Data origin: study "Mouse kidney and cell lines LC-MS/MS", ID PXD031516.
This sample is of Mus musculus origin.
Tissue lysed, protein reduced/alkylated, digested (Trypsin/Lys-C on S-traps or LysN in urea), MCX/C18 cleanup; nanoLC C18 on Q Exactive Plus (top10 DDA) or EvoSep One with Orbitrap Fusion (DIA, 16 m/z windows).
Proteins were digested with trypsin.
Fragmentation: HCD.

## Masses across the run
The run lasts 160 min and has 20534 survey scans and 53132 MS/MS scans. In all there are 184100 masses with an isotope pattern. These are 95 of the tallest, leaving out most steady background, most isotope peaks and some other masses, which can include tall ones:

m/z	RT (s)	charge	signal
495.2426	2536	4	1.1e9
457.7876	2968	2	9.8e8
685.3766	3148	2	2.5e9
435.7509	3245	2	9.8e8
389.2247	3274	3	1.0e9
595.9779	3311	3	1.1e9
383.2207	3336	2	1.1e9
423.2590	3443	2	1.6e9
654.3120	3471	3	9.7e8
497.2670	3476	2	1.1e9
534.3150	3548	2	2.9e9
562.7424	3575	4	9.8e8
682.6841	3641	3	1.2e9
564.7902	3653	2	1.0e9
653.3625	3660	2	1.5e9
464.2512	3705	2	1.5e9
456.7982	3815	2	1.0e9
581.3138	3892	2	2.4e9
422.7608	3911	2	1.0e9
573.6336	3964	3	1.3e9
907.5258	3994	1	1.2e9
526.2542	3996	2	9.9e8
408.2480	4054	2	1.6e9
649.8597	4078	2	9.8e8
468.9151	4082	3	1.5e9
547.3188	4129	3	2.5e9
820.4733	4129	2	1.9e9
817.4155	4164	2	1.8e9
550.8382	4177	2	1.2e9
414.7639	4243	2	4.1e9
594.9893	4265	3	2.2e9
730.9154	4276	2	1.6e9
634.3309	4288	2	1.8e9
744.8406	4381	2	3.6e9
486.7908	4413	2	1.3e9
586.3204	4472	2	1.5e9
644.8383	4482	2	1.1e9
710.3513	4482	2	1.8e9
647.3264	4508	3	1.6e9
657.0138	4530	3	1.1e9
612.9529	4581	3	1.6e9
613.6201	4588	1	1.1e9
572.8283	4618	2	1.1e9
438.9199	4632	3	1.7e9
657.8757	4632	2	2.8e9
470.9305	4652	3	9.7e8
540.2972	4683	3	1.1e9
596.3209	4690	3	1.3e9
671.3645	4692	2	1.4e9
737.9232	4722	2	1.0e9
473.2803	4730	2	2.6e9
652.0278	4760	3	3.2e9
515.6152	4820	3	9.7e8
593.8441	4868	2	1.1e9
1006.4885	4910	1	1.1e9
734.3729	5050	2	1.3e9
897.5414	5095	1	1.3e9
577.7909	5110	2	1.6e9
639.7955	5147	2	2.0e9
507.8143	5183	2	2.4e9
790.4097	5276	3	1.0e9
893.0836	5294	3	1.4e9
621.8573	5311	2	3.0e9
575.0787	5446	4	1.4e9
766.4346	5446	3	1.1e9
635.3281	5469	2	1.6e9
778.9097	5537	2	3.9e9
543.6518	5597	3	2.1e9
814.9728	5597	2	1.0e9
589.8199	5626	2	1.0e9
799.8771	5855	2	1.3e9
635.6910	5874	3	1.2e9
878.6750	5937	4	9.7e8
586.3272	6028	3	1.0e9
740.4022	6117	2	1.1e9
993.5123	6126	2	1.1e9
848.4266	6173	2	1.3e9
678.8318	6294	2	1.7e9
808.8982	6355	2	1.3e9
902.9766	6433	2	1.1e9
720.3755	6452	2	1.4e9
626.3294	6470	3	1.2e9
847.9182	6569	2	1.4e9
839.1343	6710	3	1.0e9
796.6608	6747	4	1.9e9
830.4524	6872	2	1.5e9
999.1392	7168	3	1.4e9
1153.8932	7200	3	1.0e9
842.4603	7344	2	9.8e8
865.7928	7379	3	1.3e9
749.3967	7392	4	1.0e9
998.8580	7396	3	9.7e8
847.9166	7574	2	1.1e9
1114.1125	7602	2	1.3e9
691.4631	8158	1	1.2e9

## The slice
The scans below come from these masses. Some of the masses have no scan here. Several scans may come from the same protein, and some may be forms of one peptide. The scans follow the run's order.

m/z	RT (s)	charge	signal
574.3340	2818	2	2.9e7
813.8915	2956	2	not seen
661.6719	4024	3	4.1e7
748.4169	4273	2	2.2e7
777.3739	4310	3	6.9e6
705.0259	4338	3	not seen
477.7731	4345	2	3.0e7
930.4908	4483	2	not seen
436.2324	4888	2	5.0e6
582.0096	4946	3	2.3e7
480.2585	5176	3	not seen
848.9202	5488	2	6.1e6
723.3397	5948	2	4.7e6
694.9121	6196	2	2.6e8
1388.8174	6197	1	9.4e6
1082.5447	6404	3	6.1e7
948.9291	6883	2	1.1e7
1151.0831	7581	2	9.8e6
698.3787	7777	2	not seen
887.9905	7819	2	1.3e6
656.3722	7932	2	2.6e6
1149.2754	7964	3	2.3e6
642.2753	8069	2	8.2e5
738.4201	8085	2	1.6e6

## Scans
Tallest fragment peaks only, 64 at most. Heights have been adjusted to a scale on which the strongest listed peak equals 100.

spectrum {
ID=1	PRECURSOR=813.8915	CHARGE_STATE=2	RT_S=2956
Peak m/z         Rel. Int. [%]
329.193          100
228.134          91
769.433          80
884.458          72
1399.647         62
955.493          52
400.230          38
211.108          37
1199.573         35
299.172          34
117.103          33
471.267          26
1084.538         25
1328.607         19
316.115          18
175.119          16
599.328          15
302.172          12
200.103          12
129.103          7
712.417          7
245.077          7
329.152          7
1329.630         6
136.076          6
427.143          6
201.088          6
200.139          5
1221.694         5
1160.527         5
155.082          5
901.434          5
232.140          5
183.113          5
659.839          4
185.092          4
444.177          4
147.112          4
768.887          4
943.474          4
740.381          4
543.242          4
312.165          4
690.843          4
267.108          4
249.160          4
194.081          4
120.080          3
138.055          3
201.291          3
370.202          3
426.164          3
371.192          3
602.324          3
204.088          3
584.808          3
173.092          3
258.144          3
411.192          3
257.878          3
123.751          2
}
Peaks accounted for: 175.119: y1 | 232.140: y2 | 329.193: y3 | 400.230: y4 | 471.267: y5 | 599.328: y6 | 712.417: y7 | 769.433: y8 | 884.458: y9 | 955.493: y10 | 1084.538: y11 | 1199.573: y12 | 1328.607: y13 | 1399.647: y14 | 228.134: b2 | 299.172: b3 | 543.242: b5 | 312.165: y3-17 | 211.108: b2-17 | 411.192: b4-17 | 200.139: a2 | 155.082: internal PG | 173.092: internal AE-28 | 200.103: internal QA | 201.088: internal AE | 245.077: internal ED | 316.115: internal AED
Leading candidate: VQAEDEAN[Deamidated]GLQAAPGR - 99%

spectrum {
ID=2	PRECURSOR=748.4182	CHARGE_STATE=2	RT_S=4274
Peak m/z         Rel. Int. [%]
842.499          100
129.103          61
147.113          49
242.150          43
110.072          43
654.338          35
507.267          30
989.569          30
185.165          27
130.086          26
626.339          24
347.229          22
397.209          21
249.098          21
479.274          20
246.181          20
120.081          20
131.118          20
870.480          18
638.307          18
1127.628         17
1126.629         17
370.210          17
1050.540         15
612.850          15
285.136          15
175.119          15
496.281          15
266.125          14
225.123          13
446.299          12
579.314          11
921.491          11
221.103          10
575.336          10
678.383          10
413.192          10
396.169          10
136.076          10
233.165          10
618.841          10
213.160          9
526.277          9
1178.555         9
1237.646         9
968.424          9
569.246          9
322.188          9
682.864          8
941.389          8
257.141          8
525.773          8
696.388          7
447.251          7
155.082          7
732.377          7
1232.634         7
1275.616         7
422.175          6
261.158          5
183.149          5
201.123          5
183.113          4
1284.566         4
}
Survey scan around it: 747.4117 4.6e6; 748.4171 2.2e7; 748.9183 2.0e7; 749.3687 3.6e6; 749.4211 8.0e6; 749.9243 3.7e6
Peaks accounted for: 147.113: y1 | 246.181: y2 | 347.229: y3 | 446.299: y4 | 575.336: y5 | 842.499: y8 | 989.569: y9 | 1126.629: y10 | 242.150: b2 | 370.210: b3 | 507.267: b4 | 654.338: b5 | 921.491: b8 | 1050.540: b9 | 525.773: b9(2+) | 129.103: y1-18 | 130.086: y1-17 | 1237.646: y11-17 | 618.841: y11-18(2+) | 682.864: y12-18(2+) | 225.123: b2-17 | 1232.634: b11-18 | 479.274: a4 | 626.339: a5 | 155.082: internal PG | 183.113: internal VT-18 | 201.123: internal VT | 257.141: internal HF-28 | 266.125: internal QH | 285.136: internal HF | 397.209: internal PGIE | 413.192: internal QHF | 496.281: internal PGIEV | 110.072: imm. H | 120.081: imm. F | 526.277: b9(2+)+i | 1127.628: y10+i
Leading candidate: LQQHFPGIEVTVK - 99%

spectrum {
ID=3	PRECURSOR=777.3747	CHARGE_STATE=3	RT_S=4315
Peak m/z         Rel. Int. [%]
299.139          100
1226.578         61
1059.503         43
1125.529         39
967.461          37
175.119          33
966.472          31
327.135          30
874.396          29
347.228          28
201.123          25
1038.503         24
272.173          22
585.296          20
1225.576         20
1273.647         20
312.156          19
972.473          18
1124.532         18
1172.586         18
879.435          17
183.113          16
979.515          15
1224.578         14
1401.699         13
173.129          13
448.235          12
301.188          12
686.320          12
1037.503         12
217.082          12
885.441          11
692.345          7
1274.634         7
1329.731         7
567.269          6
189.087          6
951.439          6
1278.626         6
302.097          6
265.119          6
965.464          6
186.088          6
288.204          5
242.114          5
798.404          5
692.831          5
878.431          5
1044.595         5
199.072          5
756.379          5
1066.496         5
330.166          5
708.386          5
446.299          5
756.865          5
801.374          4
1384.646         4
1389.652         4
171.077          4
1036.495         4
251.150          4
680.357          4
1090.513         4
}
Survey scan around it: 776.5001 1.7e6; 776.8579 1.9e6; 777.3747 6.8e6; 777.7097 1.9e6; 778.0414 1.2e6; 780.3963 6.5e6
Peaks accounted for: 175.119: y1 | 288.204: y2 | 448.235: y3 | 585.296: y4 | 798.404: y6 | 885.441: y7 | 972.473: y8 | 1059.503: y9 | 1172.586: y10 | 1273.647: y11 | 1401.699: y12 | 951.439: y17(2+) | 201.123: b2 | 330.166: b3 | 801.374: b8 | 1384.646: y12-17 | 692.345: y12-18(2+) | 692.831: y12-17(2+) | 756.379: y13-18(2+) | 756.865: y13-17(2+) | 183.113: b2-18 | 312.156: b3-18 | 173.129: a2 | 302.097: internal DDA
Leading candidate: ISEVDDAAQQTLSSSNVHC[Carbamidomethyl]LR - 99%
Probably co-isolated: YYTSASGDEMVSLK (2+), giving 327.135: b2 | 347.228: y3 | 446.299: y4 | 878.431: y8 | 965.464: y9 | 1036.495: y10 | 1224.578: y12

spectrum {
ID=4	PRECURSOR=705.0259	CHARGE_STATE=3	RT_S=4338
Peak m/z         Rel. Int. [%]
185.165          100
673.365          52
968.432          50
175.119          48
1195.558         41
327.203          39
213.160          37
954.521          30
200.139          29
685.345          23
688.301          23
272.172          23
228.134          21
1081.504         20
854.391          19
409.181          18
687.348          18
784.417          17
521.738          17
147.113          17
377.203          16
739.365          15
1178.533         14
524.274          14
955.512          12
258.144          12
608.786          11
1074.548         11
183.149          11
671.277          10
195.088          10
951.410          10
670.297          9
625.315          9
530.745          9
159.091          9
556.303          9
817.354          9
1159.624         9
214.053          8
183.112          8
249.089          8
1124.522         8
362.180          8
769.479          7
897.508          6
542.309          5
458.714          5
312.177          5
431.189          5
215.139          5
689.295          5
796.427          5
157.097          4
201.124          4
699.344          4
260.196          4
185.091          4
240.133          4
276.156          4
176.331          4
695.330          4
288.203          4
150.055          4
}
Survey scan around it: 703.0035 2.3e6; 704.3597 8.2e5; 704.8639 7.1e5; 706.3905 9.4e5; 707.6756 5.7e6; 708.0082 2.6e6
Peaks accounted for: 175.119: y1 | 312.177: y2 | 556.303: y4 | 685.345: y5 | 784.417: y6 | 897.508: y7 | 954.521: y8 | 195.088: b2 | 689.295: b6 | 817.354: b7 | 409.181: b7(2+) | 458.714: b8(2+) | 530.745: b10(2+) | 608.786: b12(2+) | 671.277: b6-18 | 521.738: b10-18(2+) | 699.344: parent-17(3+)
Leading candidate: GHLDHEQVGSVGLVEMLHR - 99%

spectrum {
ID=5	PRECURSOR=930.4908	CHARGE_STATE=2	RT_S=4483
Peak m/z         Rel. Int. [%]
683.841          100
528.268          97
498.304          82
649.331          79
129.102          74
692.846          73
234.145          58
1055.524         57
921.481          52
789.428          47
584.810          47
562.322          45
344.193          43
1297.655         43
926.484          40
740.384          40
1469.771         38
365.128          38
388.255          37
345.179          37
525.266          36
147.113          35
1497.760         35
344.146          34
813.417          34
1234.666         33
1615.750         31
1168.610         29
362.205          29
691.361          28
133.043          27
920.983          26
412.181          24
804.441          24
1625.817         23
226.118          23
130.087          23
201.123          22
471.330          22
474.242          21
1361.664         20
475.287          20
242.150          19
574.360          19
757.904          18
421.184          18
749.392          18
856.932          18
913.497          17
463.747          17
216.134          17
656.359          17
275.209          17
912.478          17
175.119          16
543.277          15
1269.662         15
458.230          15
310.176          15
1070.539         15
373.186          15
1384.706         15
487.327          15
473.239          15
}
Peaks accounted for: 147.113: y1 | 234.145: y2 | 362.205: y3 | 475.287: y4 | 562.322: y5 | 691.361: y6 | 804.441: y7 | 1070.539: y9 | 1361.664: y11 | 498.304: b4 | 789.428: b6 | 926.484: b7 | 463.747: b7(2+) | 1055.524: b8 | 528.268: b8(2+) | 1168.610: b9 | 584.810: b9(2+) | 1297.655: b10 | 649.331: b10(2+) | 692.846: b11(2+) | 1497.760: b12 | 749.392: b12(2+) | 1625.817: b13 | 813.417: b13(2+) | 856.932: b14(2+) | 129.102: y1-18 | 130.087: y1-17 | 216.134: y2-18 | 344.193: y3-18 | 345.179: y3-17 | 683.841: b11-18(2+) | 740.384: b12-18(2+) | 1269.662: a10 | 1469.771: a12 | 920.983: parent-18(2+) | 921.481: parent-17(2+) | 201.123: internal SL | 242.150: internal LQ
Leading candidate: LRLDYQHEIESLQSK via the M+1 peak - 99%

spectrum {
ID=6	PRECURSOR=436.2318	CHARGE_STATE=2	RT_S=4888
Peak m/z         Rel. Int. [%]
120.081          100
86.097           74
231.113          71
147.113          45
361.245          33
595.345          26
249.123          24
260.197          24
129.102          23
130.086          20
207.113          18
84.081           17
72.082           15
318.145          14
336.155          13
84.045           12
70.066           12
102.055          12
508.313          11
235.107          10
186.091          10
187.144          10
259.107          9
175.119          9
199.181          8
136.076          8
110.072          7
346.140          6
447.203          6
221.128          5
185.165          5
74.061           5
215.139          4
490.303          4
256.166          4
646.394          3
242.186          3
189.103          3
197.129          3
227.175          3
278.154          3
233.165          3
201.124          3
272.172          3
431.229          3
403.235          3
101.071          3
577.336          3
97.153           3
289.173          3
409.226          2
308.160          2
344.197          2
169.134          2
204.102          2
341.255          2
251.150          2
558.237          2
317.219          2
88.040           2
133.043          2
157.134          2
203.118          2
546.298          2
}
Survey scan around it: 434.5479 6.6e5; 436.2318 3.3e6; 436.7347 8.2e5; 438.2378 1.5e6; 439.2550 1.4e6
Peaks accounted for: 147.113: y1 | 260.197: y2 | 361.245: y3 | 508.313: y4 | 595.345: y5 | 129.102: y1-18 | 130.086: y1-17 | 242.186: y2-18 | 490.303: y4-18 | 577.336: y5-18 | 289.173: y5-18(2+) | 259.107: b2-18 | 346.140: b3-18 | 102.055: a1 | 249.123: a2 | 336.155: a3 | 187.144: internal TL-28 | 197.129: internal TL-18 | 207.113: internal FS-28 | 215.139: internal TL | 235.107: internal FS | 74.061: imm. T | 84.045: imm. E-18 | 84.081: imm. K-17 | 86.097: imm. L/I | 120.081: imm. F
Leading candidate: EFSFTLK - 99%

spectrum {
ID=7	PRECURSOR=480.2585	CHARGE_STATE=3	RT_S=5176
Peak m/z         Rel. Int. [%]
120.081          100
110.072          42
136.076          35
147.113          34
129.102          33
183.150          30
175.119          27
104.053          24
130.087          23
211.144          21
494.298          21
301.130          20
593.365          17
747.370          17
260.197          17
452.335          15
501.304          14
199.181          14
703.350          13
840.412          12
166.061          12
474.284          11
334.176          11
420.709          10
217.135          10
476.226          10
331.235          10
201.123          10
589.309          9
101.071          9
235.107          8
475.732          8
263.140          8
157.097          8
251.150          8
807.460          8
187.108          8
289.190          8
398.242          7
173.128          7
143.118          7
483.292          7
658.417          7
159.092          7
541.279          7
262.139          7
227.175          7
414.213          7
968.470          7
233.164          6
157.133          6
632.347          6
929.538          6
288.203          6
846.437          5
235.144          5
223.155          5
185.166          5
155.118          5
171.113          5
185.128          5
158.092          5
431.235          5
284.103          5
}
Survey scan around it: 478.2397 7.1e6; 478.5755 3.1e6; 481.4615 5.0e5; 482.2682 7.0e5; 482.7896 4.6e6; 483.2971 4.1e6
Peaks accounted for: 175.119: y1 | 288.203: y2 | 474.284: y3 | 589.309: y4 | 703.350: y5 | 840.412: y6 | 420.709: y6(2+) | 968.470: y7 | 541.279: y8(2+) | 431.235: y10(3+) | 158.092: y1-17 | 475.732: y7-18(2+) | 476.226: y7-17(2+) | 217.135: a2 | 101.071: imm. Q | 110.072: imm. H | 120.081: imm. F | 159.092: imm. W
Leading candidate: FPIIQHNDWLR - 99%

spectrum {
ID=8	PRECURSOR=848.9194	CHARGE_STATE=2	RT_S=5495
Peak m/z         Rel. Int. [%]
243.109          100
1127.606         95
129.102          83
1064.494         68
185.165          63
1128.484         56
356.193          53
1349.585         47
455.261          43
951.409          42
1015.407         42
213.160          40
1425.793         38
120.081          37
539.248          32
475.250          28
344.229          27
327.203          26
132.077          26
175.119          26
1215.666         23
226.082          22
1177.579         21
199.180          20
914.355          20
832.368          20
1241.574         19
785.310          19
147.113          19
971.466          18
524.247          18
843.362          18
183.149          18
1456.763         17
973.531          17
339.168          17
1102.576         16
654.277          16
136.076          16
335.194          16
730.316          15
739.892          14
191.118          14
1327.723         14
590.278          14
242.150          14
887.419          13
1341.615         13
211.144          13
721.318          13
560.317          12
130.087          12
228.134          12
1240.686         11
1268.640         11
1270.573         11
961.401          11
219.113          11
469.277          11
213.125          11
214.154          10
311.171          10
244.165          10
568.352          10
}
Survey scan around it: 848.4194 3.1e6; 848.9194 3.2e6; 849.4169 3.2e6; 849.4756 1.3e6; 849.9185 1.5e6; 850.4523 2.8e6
Peaks accounted for: none made
Leading candidate: not identified

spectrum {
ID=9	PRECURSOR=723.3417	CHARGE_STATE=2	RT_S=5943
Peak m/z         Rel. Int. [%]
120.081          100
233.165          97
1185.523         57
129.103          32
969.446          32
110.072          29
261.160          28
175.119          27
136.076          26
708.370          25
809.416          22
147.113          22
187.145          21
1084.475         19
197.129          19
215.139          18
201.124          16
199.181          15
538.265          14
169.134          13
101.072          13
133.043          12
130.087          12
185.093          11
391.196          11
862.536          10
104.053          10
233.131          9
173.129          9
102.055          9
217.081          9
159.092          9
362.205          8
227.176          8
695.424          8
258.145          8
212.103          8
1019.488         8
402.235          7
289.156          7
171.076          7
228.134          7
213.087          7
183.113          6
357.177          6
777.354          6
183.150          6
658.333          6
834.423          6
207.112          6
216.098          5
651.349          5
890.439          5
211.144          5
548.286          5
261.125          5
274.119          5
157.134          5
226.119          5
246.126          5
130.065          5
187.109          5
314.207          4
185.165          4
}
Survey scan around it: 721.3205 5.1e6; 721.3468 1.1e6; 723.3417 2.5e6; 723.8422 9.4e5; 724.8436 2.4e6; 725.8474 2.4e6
Peaks accounted for: 175.119: y1 | 391.196: y3 | 538.265: y4 | 651.349: y5 | 708.370: y6 | 809.416: y7 | 969.446: y8 | 1084.475: y9 | 1185.523: y10 | 261.160: b2 | 362.205: b3 | 233.165: a2 | 187.145: internal IT-28 | 197.129: internal IT-18 | 215.139: internal IT | 217.081: internal TD | 102.055: imm. E | 120.081: imm. F | 133.043: imm. C(cam)
Leading candidate: FITDC[Carbamidomethyl]TGLFSER - 99%

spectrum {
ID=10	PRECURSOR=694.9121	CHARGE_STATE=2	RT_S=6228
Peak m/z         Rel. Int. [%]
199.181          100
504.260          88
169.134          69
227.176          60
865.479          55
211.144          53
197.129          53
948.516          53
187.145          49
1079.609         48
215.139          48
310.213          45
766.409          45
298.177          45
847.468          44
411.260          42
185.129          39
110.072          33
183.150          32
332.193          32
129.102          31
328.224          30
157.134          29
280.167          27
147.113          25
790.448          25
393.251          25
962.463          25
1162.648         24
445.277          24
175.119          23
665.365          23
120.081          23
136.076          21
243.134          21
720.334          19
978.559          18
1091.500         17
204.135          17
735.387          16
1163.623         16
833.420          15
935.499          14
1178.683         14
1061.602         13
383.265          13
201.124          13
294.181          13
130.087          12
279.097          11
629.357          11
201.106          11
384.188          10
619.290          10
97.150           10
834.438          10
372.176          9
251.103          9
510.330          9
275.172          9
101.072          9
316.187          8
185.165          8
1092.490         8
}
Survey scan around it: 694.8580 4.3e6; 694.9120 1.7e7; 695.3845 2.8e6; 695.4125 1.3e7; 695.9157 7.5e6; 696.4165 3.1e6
Peaks accounted for: 147.113: y1 | 204.135: y2 | 275.172: y3 | 332.193: y4 | 445.277: y5 | 665.365: y7 | 766.409: y8 | 865.479: y9 | 978.559: y10 | 1079.609: y11 | 1178.683: y12 | 211.144: b2 | 310.213: b3 | 411.260: b4 | 129.102: y1-18 | 130.087: y1-17 | 847.468: y9-18 | 1061.602: y11-18 | 393.251: b4-18 | 183.150: a2 | 383.265: a4 | 280.167: internal PVT-18 | 298.177: internal PVT | 510.330: internal PVTIV | 136.076: imm. Y
Leading candidate: IPVTIVTGYLGAGK - 99%

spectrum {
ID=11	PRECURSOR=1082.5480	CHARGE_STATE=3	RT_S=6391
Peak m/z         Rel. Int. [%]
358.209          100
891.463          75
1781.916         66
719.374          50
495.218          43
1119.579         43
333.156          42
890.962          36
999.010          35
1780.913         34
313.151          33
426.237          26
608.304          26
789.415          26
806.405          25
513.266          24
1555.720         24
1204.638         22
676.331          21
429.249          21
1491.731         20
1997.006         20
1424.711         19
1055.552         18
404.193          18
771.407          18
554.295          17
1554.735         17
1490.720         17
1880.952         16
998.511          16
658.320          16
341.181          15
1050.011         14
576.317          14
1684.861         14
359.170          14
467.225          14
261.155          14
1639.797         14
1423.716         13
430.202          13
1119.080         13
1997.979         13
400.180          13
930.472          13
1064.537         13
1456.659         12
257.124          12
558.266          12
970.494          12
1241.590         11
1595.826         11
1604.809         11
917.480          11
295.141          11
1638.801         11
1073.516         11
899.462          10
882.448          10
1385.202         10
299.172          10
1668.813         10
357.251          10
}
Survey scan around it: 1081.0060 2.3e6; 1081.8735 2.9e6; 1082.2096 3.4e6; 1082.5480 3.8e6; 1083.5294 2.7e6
Peaks accounted for: none made
Leading candidate: no peptide assigned

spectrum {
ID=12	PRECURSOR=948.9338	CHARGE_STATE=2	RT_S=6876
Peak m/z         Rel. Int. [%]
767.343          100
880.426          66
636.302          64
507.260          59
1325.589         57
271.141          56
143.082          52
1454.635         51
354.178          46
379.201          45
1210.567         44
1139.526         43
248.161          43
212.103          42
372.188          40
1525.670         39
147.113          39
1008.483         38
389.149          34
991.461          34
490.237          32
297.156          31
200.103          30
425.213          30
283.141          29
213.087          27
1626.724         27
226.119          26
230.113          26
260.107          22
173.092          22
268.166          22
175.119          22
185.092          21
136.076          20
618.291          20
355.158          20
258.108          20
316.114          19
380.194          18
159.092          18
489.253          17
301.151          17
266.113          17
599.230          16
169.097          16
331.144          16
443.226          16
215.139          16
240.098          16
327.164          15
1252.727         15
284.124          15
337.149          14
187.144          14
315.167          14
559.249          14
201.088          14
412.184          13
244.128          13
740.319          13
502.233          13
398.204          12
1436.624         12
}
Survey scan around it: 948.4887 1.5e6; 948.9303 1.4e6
Peaks accounted for: 147.113: y1 | 248.161: y2 | 379.201: y3 | 507.260: y4 | 636.302: y5 | 767.343: y6 | 880.426: y7 | 1008.483: y8 | 1139.526: y9 | 1210.567: y10 | 1325.589: y11 | 1454.635: y12 | 1525.670: y13 | 1626.724: y14 | 143.082: b2 | 271.141: b3 | 372.188: b4 | 443.226: b5 | 489.253: y4-18 | 490.237: y4-17 | 618.291: y5-18 | 991.461: y8-17 | 1436.624: y12-18 | 354.178: b4-18 | 355.158: b4-17 | 425.213: b5-18 | 740.319: b8-18 | 173.092: internal TA | 200.103: internal AQ | 201.088: internal AE | 212.103: internal QT-18 | 230.113: internal QT | 240.098: internal EQ-18 | 258.108: internal EQ | 260.107: internal MQ | 283.141: internal AQT-18 | 301.151: internal AQT | 316.114: internal AED | 331.144: internal AMQ | 389.149: internal MEQ | 502.233: internal QIME
Leading candidate: AAQTAEDAMQIMEQMTK - 99%

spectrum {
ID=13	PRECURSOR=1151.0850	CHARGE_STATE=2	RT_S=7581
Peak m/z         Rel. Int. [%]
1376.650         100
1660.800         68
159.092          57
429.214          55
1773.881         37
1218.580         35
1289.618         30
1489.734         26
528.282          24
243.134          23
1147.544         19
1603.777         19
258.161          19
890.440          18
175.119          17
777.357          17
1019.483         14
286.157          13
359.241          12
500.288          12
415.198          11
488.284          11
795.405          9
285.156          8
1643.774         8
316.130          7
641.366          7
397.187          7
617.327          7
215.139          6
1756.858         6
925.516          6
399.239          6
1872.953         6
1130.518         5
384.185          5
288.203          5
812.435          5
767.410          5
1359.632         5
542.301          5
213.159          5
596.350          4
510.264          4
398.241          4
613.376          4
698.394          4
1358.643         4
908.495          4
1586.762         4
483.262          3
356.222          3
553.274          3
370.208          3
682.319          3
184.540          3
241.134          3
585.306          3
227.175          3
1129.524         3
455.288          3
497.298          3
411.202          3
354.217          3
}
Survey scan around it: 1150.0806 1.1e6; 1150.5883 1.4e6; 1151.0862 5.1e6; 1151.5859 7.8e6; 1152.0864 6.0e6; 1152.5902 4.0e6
Peaks accounted for: 175.119: y1 | 288.203: y2 | 359.241: y3 | 488.284: y4 | 617.327: y5 | 777.357: y6 | 890.440: y7 | 1019.483: y8 | 1147.544: y9 | 1218.580: y10 | 1289.618: y11 | 1376.650: y12 | 1489.734: y13 | 1603.777: y14 | 1660.800: y15 | 1773.881: y16 | 1872.953: y17 | 243.134: b2 | 429.214: b3 | 528.282: b4 | 641.366: b5 | 698.394: b6 | 812.435: b7 | 925.516: b8 | 1129.524: y9-18 | 1130.518: y9-17 | 1358.643: y12-18 | 1359.632: y12-17 | 1586.762: y14-17 | 1643.774: y15-17 | 1756.858: y16-17 | 411.202: b3-18 | 795.405: b7-17 | 908.495: b8-17 | 215.139: a2 | 500.288: a4 | 613.376: a5 | 213.159: internal VL | 258.161: internal WV-28 | 285.156: internal LGN | 286.157: internal WV | 316.130: internal EW | 397.187: internal EWV-18 | 398.241: internal LGNI | 399.239: internal WVL | 415.198: internal EWV | 159.092: imm. W
Leading candidate: LEWVLGNISAAQELC[Carbamidomethyl]EEALR - 99%

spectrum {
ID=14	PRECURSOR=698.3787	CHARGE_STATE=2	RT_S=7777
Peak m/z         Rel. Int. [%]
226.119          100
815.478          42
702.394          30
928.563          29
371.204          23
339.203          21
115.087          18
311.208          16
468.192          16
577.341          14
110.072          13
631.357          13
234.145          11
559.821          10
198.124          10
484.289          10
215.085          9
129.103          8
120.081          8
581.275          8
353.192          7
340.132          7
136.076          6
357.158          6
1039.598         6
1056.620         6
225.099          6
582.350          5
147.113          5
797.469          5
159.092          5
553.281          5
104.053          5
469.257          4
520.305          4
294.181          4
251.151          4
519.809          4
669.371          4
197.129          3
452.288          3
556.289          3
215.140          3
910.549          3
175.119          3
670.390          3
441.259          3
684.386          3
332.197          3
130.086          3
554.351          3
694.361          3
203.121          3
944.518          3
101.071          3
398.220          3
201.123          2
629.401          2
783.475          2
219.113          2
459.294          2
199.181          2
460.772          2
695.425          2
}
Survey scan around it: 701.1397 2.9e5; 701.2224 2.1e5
Peaks accounted for: 147.113: y1 | 234.145: y2 | 371.204: y3 | 484.289: y4 | 631.357: y5 | 702.394: y6 | 815.478: y7 | 928.563: y8 | 1056.620: y9 | 577.341: y10(2+) | 340.132: b3 | 468.192: b4 | 581.275: b5 | 694.361: b6 | 129.103: y1-18 | 130.086: y1-17 | 353.192: y3-18 | 684.386: y6-18 | 797.469: y7-18 | 910.549: y8-18 | 1039.598: y9-17 | 519.809: y9-18(2+) | 520.305: y9-17(2+) | 215.085: a2 | 553.281: a5 | 197.129: internal VP | 198.124: internal PQ-28 | 219.113: internal AF | 225.099: internal HS | 226.119: internal PQ | 251.151: internal LH | 332.197: internal IAF | 339.203: internal PQI | 398.220: internal FLH | 452.288: internal PQII | 469.257: internal AFLH | 670.390: internal PQIIAF | 101.071: imm. Q | 110.072: imm. H | 120.081: imm. F
Leading candidate: C[Pyro-carbamidomethyl]VPQIIAFLHSK - 75%; else other - 25%

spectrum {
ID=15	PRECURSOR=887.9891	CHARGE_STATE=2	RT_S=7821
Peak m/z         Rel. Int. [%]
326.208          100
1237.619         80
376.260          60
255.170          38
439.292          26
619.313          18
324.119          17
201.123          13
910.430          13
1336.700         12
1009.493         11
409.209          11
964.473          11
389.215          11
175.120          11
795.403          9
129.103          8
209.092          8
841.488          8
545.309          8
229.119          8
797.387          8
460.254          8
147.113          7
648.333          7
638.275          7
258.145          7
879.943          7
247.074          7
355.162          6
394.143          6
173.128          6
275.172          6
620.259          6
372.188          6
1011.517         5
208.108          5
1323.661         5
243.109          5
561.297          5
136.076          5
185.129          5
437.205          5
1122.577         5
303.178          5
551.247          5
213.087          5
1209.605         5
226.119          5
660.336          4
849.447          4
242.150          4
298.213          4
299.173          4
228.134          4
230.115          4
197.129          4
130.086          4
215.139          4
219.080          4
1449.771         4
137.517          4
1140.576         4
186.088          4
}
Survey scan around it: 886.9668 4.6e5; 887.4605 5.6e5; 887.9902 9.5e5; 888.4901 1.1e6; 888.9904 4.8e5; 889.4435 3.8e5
Peaks accounted for: 175.120: y1 | 303.178: y2 | 545.309: y4 | 660.336: y5 | 797.387: y6 | 1011.517: y8 | 1140.576: y9 | 1237.619: y10 | 619.313: y10(2+) | 1336.700: y11 | 1449.771: y12 | 255.170: b2 | 326.208: b3 | 439.292: b4 | 298.213: a3 | 185.129: internal LA | 197.129: internal VP | 215.139: internal TI | 242.150: internal LQ
Leading candidate: [Formyl]-ILALVPETIHDELQR - 85%; else other - 15%

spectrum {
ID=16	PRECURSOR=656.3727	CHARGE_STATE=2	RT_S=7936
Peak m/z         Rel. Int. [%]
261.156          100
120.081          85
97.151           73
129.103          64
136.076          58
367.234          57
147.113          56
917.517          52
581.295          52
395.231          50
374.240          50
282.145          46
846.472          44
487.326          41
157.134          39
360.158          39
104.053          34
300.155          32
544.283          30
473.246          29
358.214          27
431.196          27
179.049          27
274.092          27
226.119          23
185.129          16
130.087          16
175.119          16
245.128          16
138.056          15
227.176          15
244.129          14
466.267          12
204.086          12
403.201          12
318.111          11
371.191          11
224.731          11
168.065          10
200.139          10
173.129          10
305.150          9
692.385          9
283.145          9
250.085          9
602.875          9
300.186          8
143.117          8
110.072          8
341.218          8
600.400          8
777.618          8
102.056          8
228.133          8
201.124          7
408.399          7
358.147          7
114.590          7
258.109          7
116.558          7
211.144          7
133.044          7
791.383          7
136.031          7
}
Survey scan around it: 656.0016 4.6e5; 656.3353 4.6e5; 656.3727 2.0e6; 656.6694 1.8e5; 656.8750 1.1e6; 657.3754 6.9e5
Peaks accounted for: 147.113: y1 | 261.156: y2 | 374.240: y3 | 487.326: y4 | 846.472: y7 | 917.517: y8 | 282.145: b3 | 395.231: b4 | 466.267: b5 | 581.295: b6 | 129.103: y1-18 | 130.087: y1-17 | 244.129: y2-17 | 367.234: a4 | 300.155: internal LAD | 318.111: internal ADM | 341.218: internal LIN | 358.214: internal MIL | 360.158: internal DMI | 371.191: internal ALAD | 431.196: internal LADM | 473.246: internal DMIL | 104.053: imm. M
Leading candidate: [Gln->pyro-Glu]-QVALADMILINK - 99%

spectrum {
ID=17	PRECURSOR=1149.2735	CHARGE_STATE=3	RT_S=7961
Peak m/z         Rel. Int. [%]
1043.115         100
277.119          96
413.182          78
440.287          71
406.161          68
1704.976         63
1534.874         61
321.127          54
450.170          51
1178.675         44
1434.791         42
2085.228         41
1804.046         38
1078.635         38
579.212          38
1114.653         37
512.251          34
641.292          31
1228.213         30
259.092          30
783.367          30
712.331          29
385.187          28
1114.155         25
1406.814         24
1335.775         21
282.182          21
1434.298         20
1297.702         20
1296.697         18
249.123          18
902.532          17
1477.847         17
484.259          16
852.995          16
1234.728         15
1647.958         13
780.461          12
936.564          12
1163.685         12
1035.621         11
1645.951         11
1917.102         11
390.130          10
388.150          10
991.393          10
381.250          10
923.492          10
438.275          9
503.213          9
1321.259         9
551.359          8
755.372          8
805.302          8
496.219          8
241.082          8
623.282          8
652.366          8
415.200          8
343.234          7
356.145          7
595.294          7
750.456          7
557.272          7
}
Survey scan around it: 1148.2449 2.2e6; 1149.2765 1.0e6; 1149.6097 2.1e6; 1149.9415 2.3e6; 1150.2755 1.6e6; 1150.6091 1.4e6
Peaks accounted for: 343.234: y3 | 440.287: y4 | 780.461: y8 | 936.564: y9 | 1035.621: y10 | 1163.685: y11 | 1234.728: y12 | 1335.775: y13 | 1406.814: y14 | 1477.847: y15 | 1534.874: y16 | 1647.958: y17 | 1704.976: y18 | 852.995: y18(2+) | 1804.046: y19 | 902.532: y19(2+) | 2085.228: y22 | 1043.115: y22(2+) | 1078.635: y23(2+) | 1114.155: y24(2+) | 1178.675: y25(2+) | 1228.213: y26(2+) | 1321.259: y27(2+) | 1434.298: y29(2+) | 321.127: b2 | 450.170: b3 | 579.212: b4 | 805.302: b6 | 991.393: b7 | 241.082: internal EE-18 | 249.123: internal FE-28 | 259.092: internal EE | 277.119: internal FE | 282.182: internal PAI | 356.145: internal EEP | 381.250: internal PAIV | 388.150: internal FEE-18 | 406.161: internal FEE | 413.182: internal PEW | 415.200: internal EWV | 438.275: internal PAIVG | 503.213: internal FEEP | 512.251: internal PEWV | 551.359: internal PAIVGL | 641.292: internal PEWVE | 712.331: internal PEWVEA | 1114.653: y24(2+)+i | 1434.791: y29(2+)+i
Leading candidate: [Acetyl]-MFEEPEWVEAAPAIVGLGAATAQVRPATAPPVK - 90%

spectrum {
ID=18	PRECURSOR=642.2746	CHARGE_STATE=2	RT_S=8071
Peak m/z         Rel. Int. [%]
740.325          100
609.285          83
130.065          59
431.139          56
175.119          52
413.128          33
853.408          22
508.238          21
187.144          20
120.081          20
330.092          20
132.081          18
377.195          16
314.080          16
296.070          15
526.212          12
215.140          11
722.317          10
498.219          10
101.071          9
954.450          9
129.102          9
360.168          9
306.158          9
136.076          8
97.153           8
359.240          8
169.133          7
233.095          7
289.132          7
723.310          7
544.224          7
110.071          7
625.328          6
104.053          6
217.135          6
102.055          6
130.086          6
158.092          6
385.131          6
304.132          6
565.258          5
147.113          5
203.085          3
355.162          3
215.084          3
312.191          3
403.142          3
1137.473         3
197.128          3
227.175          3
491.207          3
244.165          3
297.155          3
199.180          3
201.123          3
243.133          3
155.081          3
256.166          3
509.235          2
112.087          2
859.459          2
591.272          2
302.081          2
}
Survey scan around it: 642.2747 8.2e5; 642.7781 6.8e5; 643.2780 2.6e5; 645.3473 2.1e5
Peaks accounted for: 175.119: y1 | 306.158: y2 | 377.195: y3 | 508.238: y4 | 609.285: y5 | 740.325: y6 | 853.408: y7 | 954.450: y8 | 330.092: b2 | 431.139: b3 | 544.224: b4 | 158.092: y1-17 | 289.132: y2-17 | 360.168: y3-17 | 491.207: y4-17 | 591.272: y5-18 | 722.317: y6-18 | 413.128: b3-18 | 526.212: b4-18 | 403.142: a3 | 187.144: internal TL-28 | 197.128: internal TL-18 | 203.085: internal MA | 215.084: internal MT-18 | 215.140: internal TL | 233.095: internal MT | 304.132: internal TMA | 104.053: imm. M | 112.087: imm. R-17
Leading candidate: C[Pyro-carbamidomethyl]WTLMTMAMR - 75%; else other - 25%

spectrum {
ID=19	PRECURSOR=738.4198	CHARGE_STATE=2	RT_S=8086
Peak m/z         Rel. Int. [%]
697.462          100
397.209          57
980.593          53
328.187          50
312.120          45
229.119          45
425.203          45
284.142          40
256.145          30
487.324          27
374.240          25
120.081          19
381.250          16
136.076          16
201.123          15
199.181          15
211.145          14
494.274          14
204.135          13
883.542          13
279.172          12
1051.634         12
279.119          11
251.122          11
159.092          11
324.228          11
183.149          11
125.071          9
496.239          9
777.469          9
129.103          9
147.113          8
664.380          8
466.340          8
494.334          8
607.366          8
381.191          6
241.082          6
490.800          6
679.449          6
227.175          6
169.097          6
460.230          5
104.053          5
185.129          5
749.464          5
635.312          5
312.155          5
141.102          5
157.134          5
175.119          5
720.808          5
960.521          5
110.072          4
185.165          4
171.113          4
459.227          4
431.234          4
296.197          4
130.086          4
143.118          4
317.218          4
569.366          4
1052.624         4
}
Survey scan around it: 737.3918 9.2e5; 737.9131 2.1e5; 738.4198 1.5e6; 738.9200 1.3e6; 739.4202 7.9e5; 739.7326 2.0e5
Peaks accounted for: 147.113: y1 | 204.135: y2 | 317.218: y3 | 374.240: y4 | 487.324: y5 | 697.462: y7 | 883.542: y8 | 980.593: y9 | 490.800: y9(2+) | 1051.634: y10 | 241.082: b2 | 312.120: b3 | 425.203: b4 | 496.239: b5 | 129.103: y1-18 | 130.086: y1-17 | 397.209: a4 | 141.102: internal AP-28 | 143.118: internal IG-28 | 157.134: internal AL-28 | 169.097: internal AP | 171.113: internal IG | 183.149: internal PI-28 | 185.129: internal AL | 199.181: internal II-28 | 211.145: internal PI | 227.175: internal II | 256.145: internal PW-28 | 284.142: internal PW | 324.228: internal PII | 381.191: internal PWP | 381.250: internal PIIG | 494.274: internal PWPI | 494.334: internal PIIGL | 664.380: internal PWPIIG | 159.092: imm. W
Leading candidate: [Gln->pyro-Glu]-QEALAPWPIIGLGK - 99%

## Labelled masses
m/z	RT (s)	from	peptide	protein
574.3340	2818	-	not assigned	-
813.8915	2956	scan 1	VQAEDEAN[Deamidated]GLQAAPGR	Clip1
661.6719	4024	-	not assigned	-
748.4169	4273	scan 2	LQQHFPGIEVTVK	Rnaseh2a
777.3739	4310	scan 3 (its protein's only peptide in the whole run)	ISEVDDAAQQTLSSSNVHC[Carbamidomethyl]LR	Rmi1 (rests on one peptide)
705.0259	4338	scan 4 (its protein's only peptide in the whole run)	GHLDHEQVGSVGLVEMLHR	Wdr45 (rests on one peptide)
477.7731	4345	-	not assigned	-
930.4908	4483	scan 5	LRLDYQHEIESLQSK via the M+1 peak	Clip1
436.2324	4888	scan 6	EFSFTLK	Prim1
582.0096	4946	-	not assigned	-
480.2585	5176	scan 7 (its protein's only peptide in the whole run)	FPIIQHNDWLR	Tmem267 (rests on one peptide)
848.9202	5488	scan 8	not assigned	-
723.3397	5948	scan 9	FITDC[Carbamidomethyl]TGLFSER	Ufl1
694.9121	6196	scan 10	IPVTIVTGYLGAGK	Zng1
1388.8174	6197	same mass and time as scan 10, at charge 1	IPVTIVTGYLGAGK	Zng1
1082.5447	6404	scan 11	not assigned	-
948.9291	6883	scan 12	AAQTAEDAMQIMEQMTK	Clip1
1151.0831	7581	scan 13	LEWVLGNISAAQELC[Carbamidomethyl]EEALR	Prpf6
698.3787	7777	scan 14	C[Pyro-carbamidomethyl]VPQIIAFLHSK (uncertain)	Ufl1, if the peptide is right
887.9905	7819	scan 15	[Formyl]-ILALVPETIHDELQR	Prim1
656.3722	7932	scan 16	[Gln->pyro-Glu]-QVALADMILINK	Zng1
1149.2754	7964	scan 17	[Acetyl]-MFEEPEWVEAAPAIVGLGAATAQVRPATAPPVK	Rrp8
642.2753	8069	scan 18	C[Pyro-carbamidomethyl]WTLMTMAMR (uncertain)	Prim1, if the peptide is right
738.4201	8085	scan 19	[Gln->pyro-Glu]-QEALAPWPIIGLGK	Tmem245

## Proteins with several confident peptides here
- Scans 1, 5 and 12: 3 peptides of CAP-Gly domain-containing linker protein 1 (Clip1, Q922J3). These scans cover residues 128-143, 619-633 and 1037-1053 of its 1391 residues.
- Scans 6 and 15: 2 peptides of DNA primase small subunit (Prim1, P20664). These scans cover residues 44-50 and 243-257 of its 417 residues. Scan 18 may belong here too.
- Scans 10 and 16: 2 peptides of Zinc-regulated GTPase metalloprotein activator 1 (Zng1, Q8VEH6). These scans cover residues 40-53 and 191-202 of its 393 residues.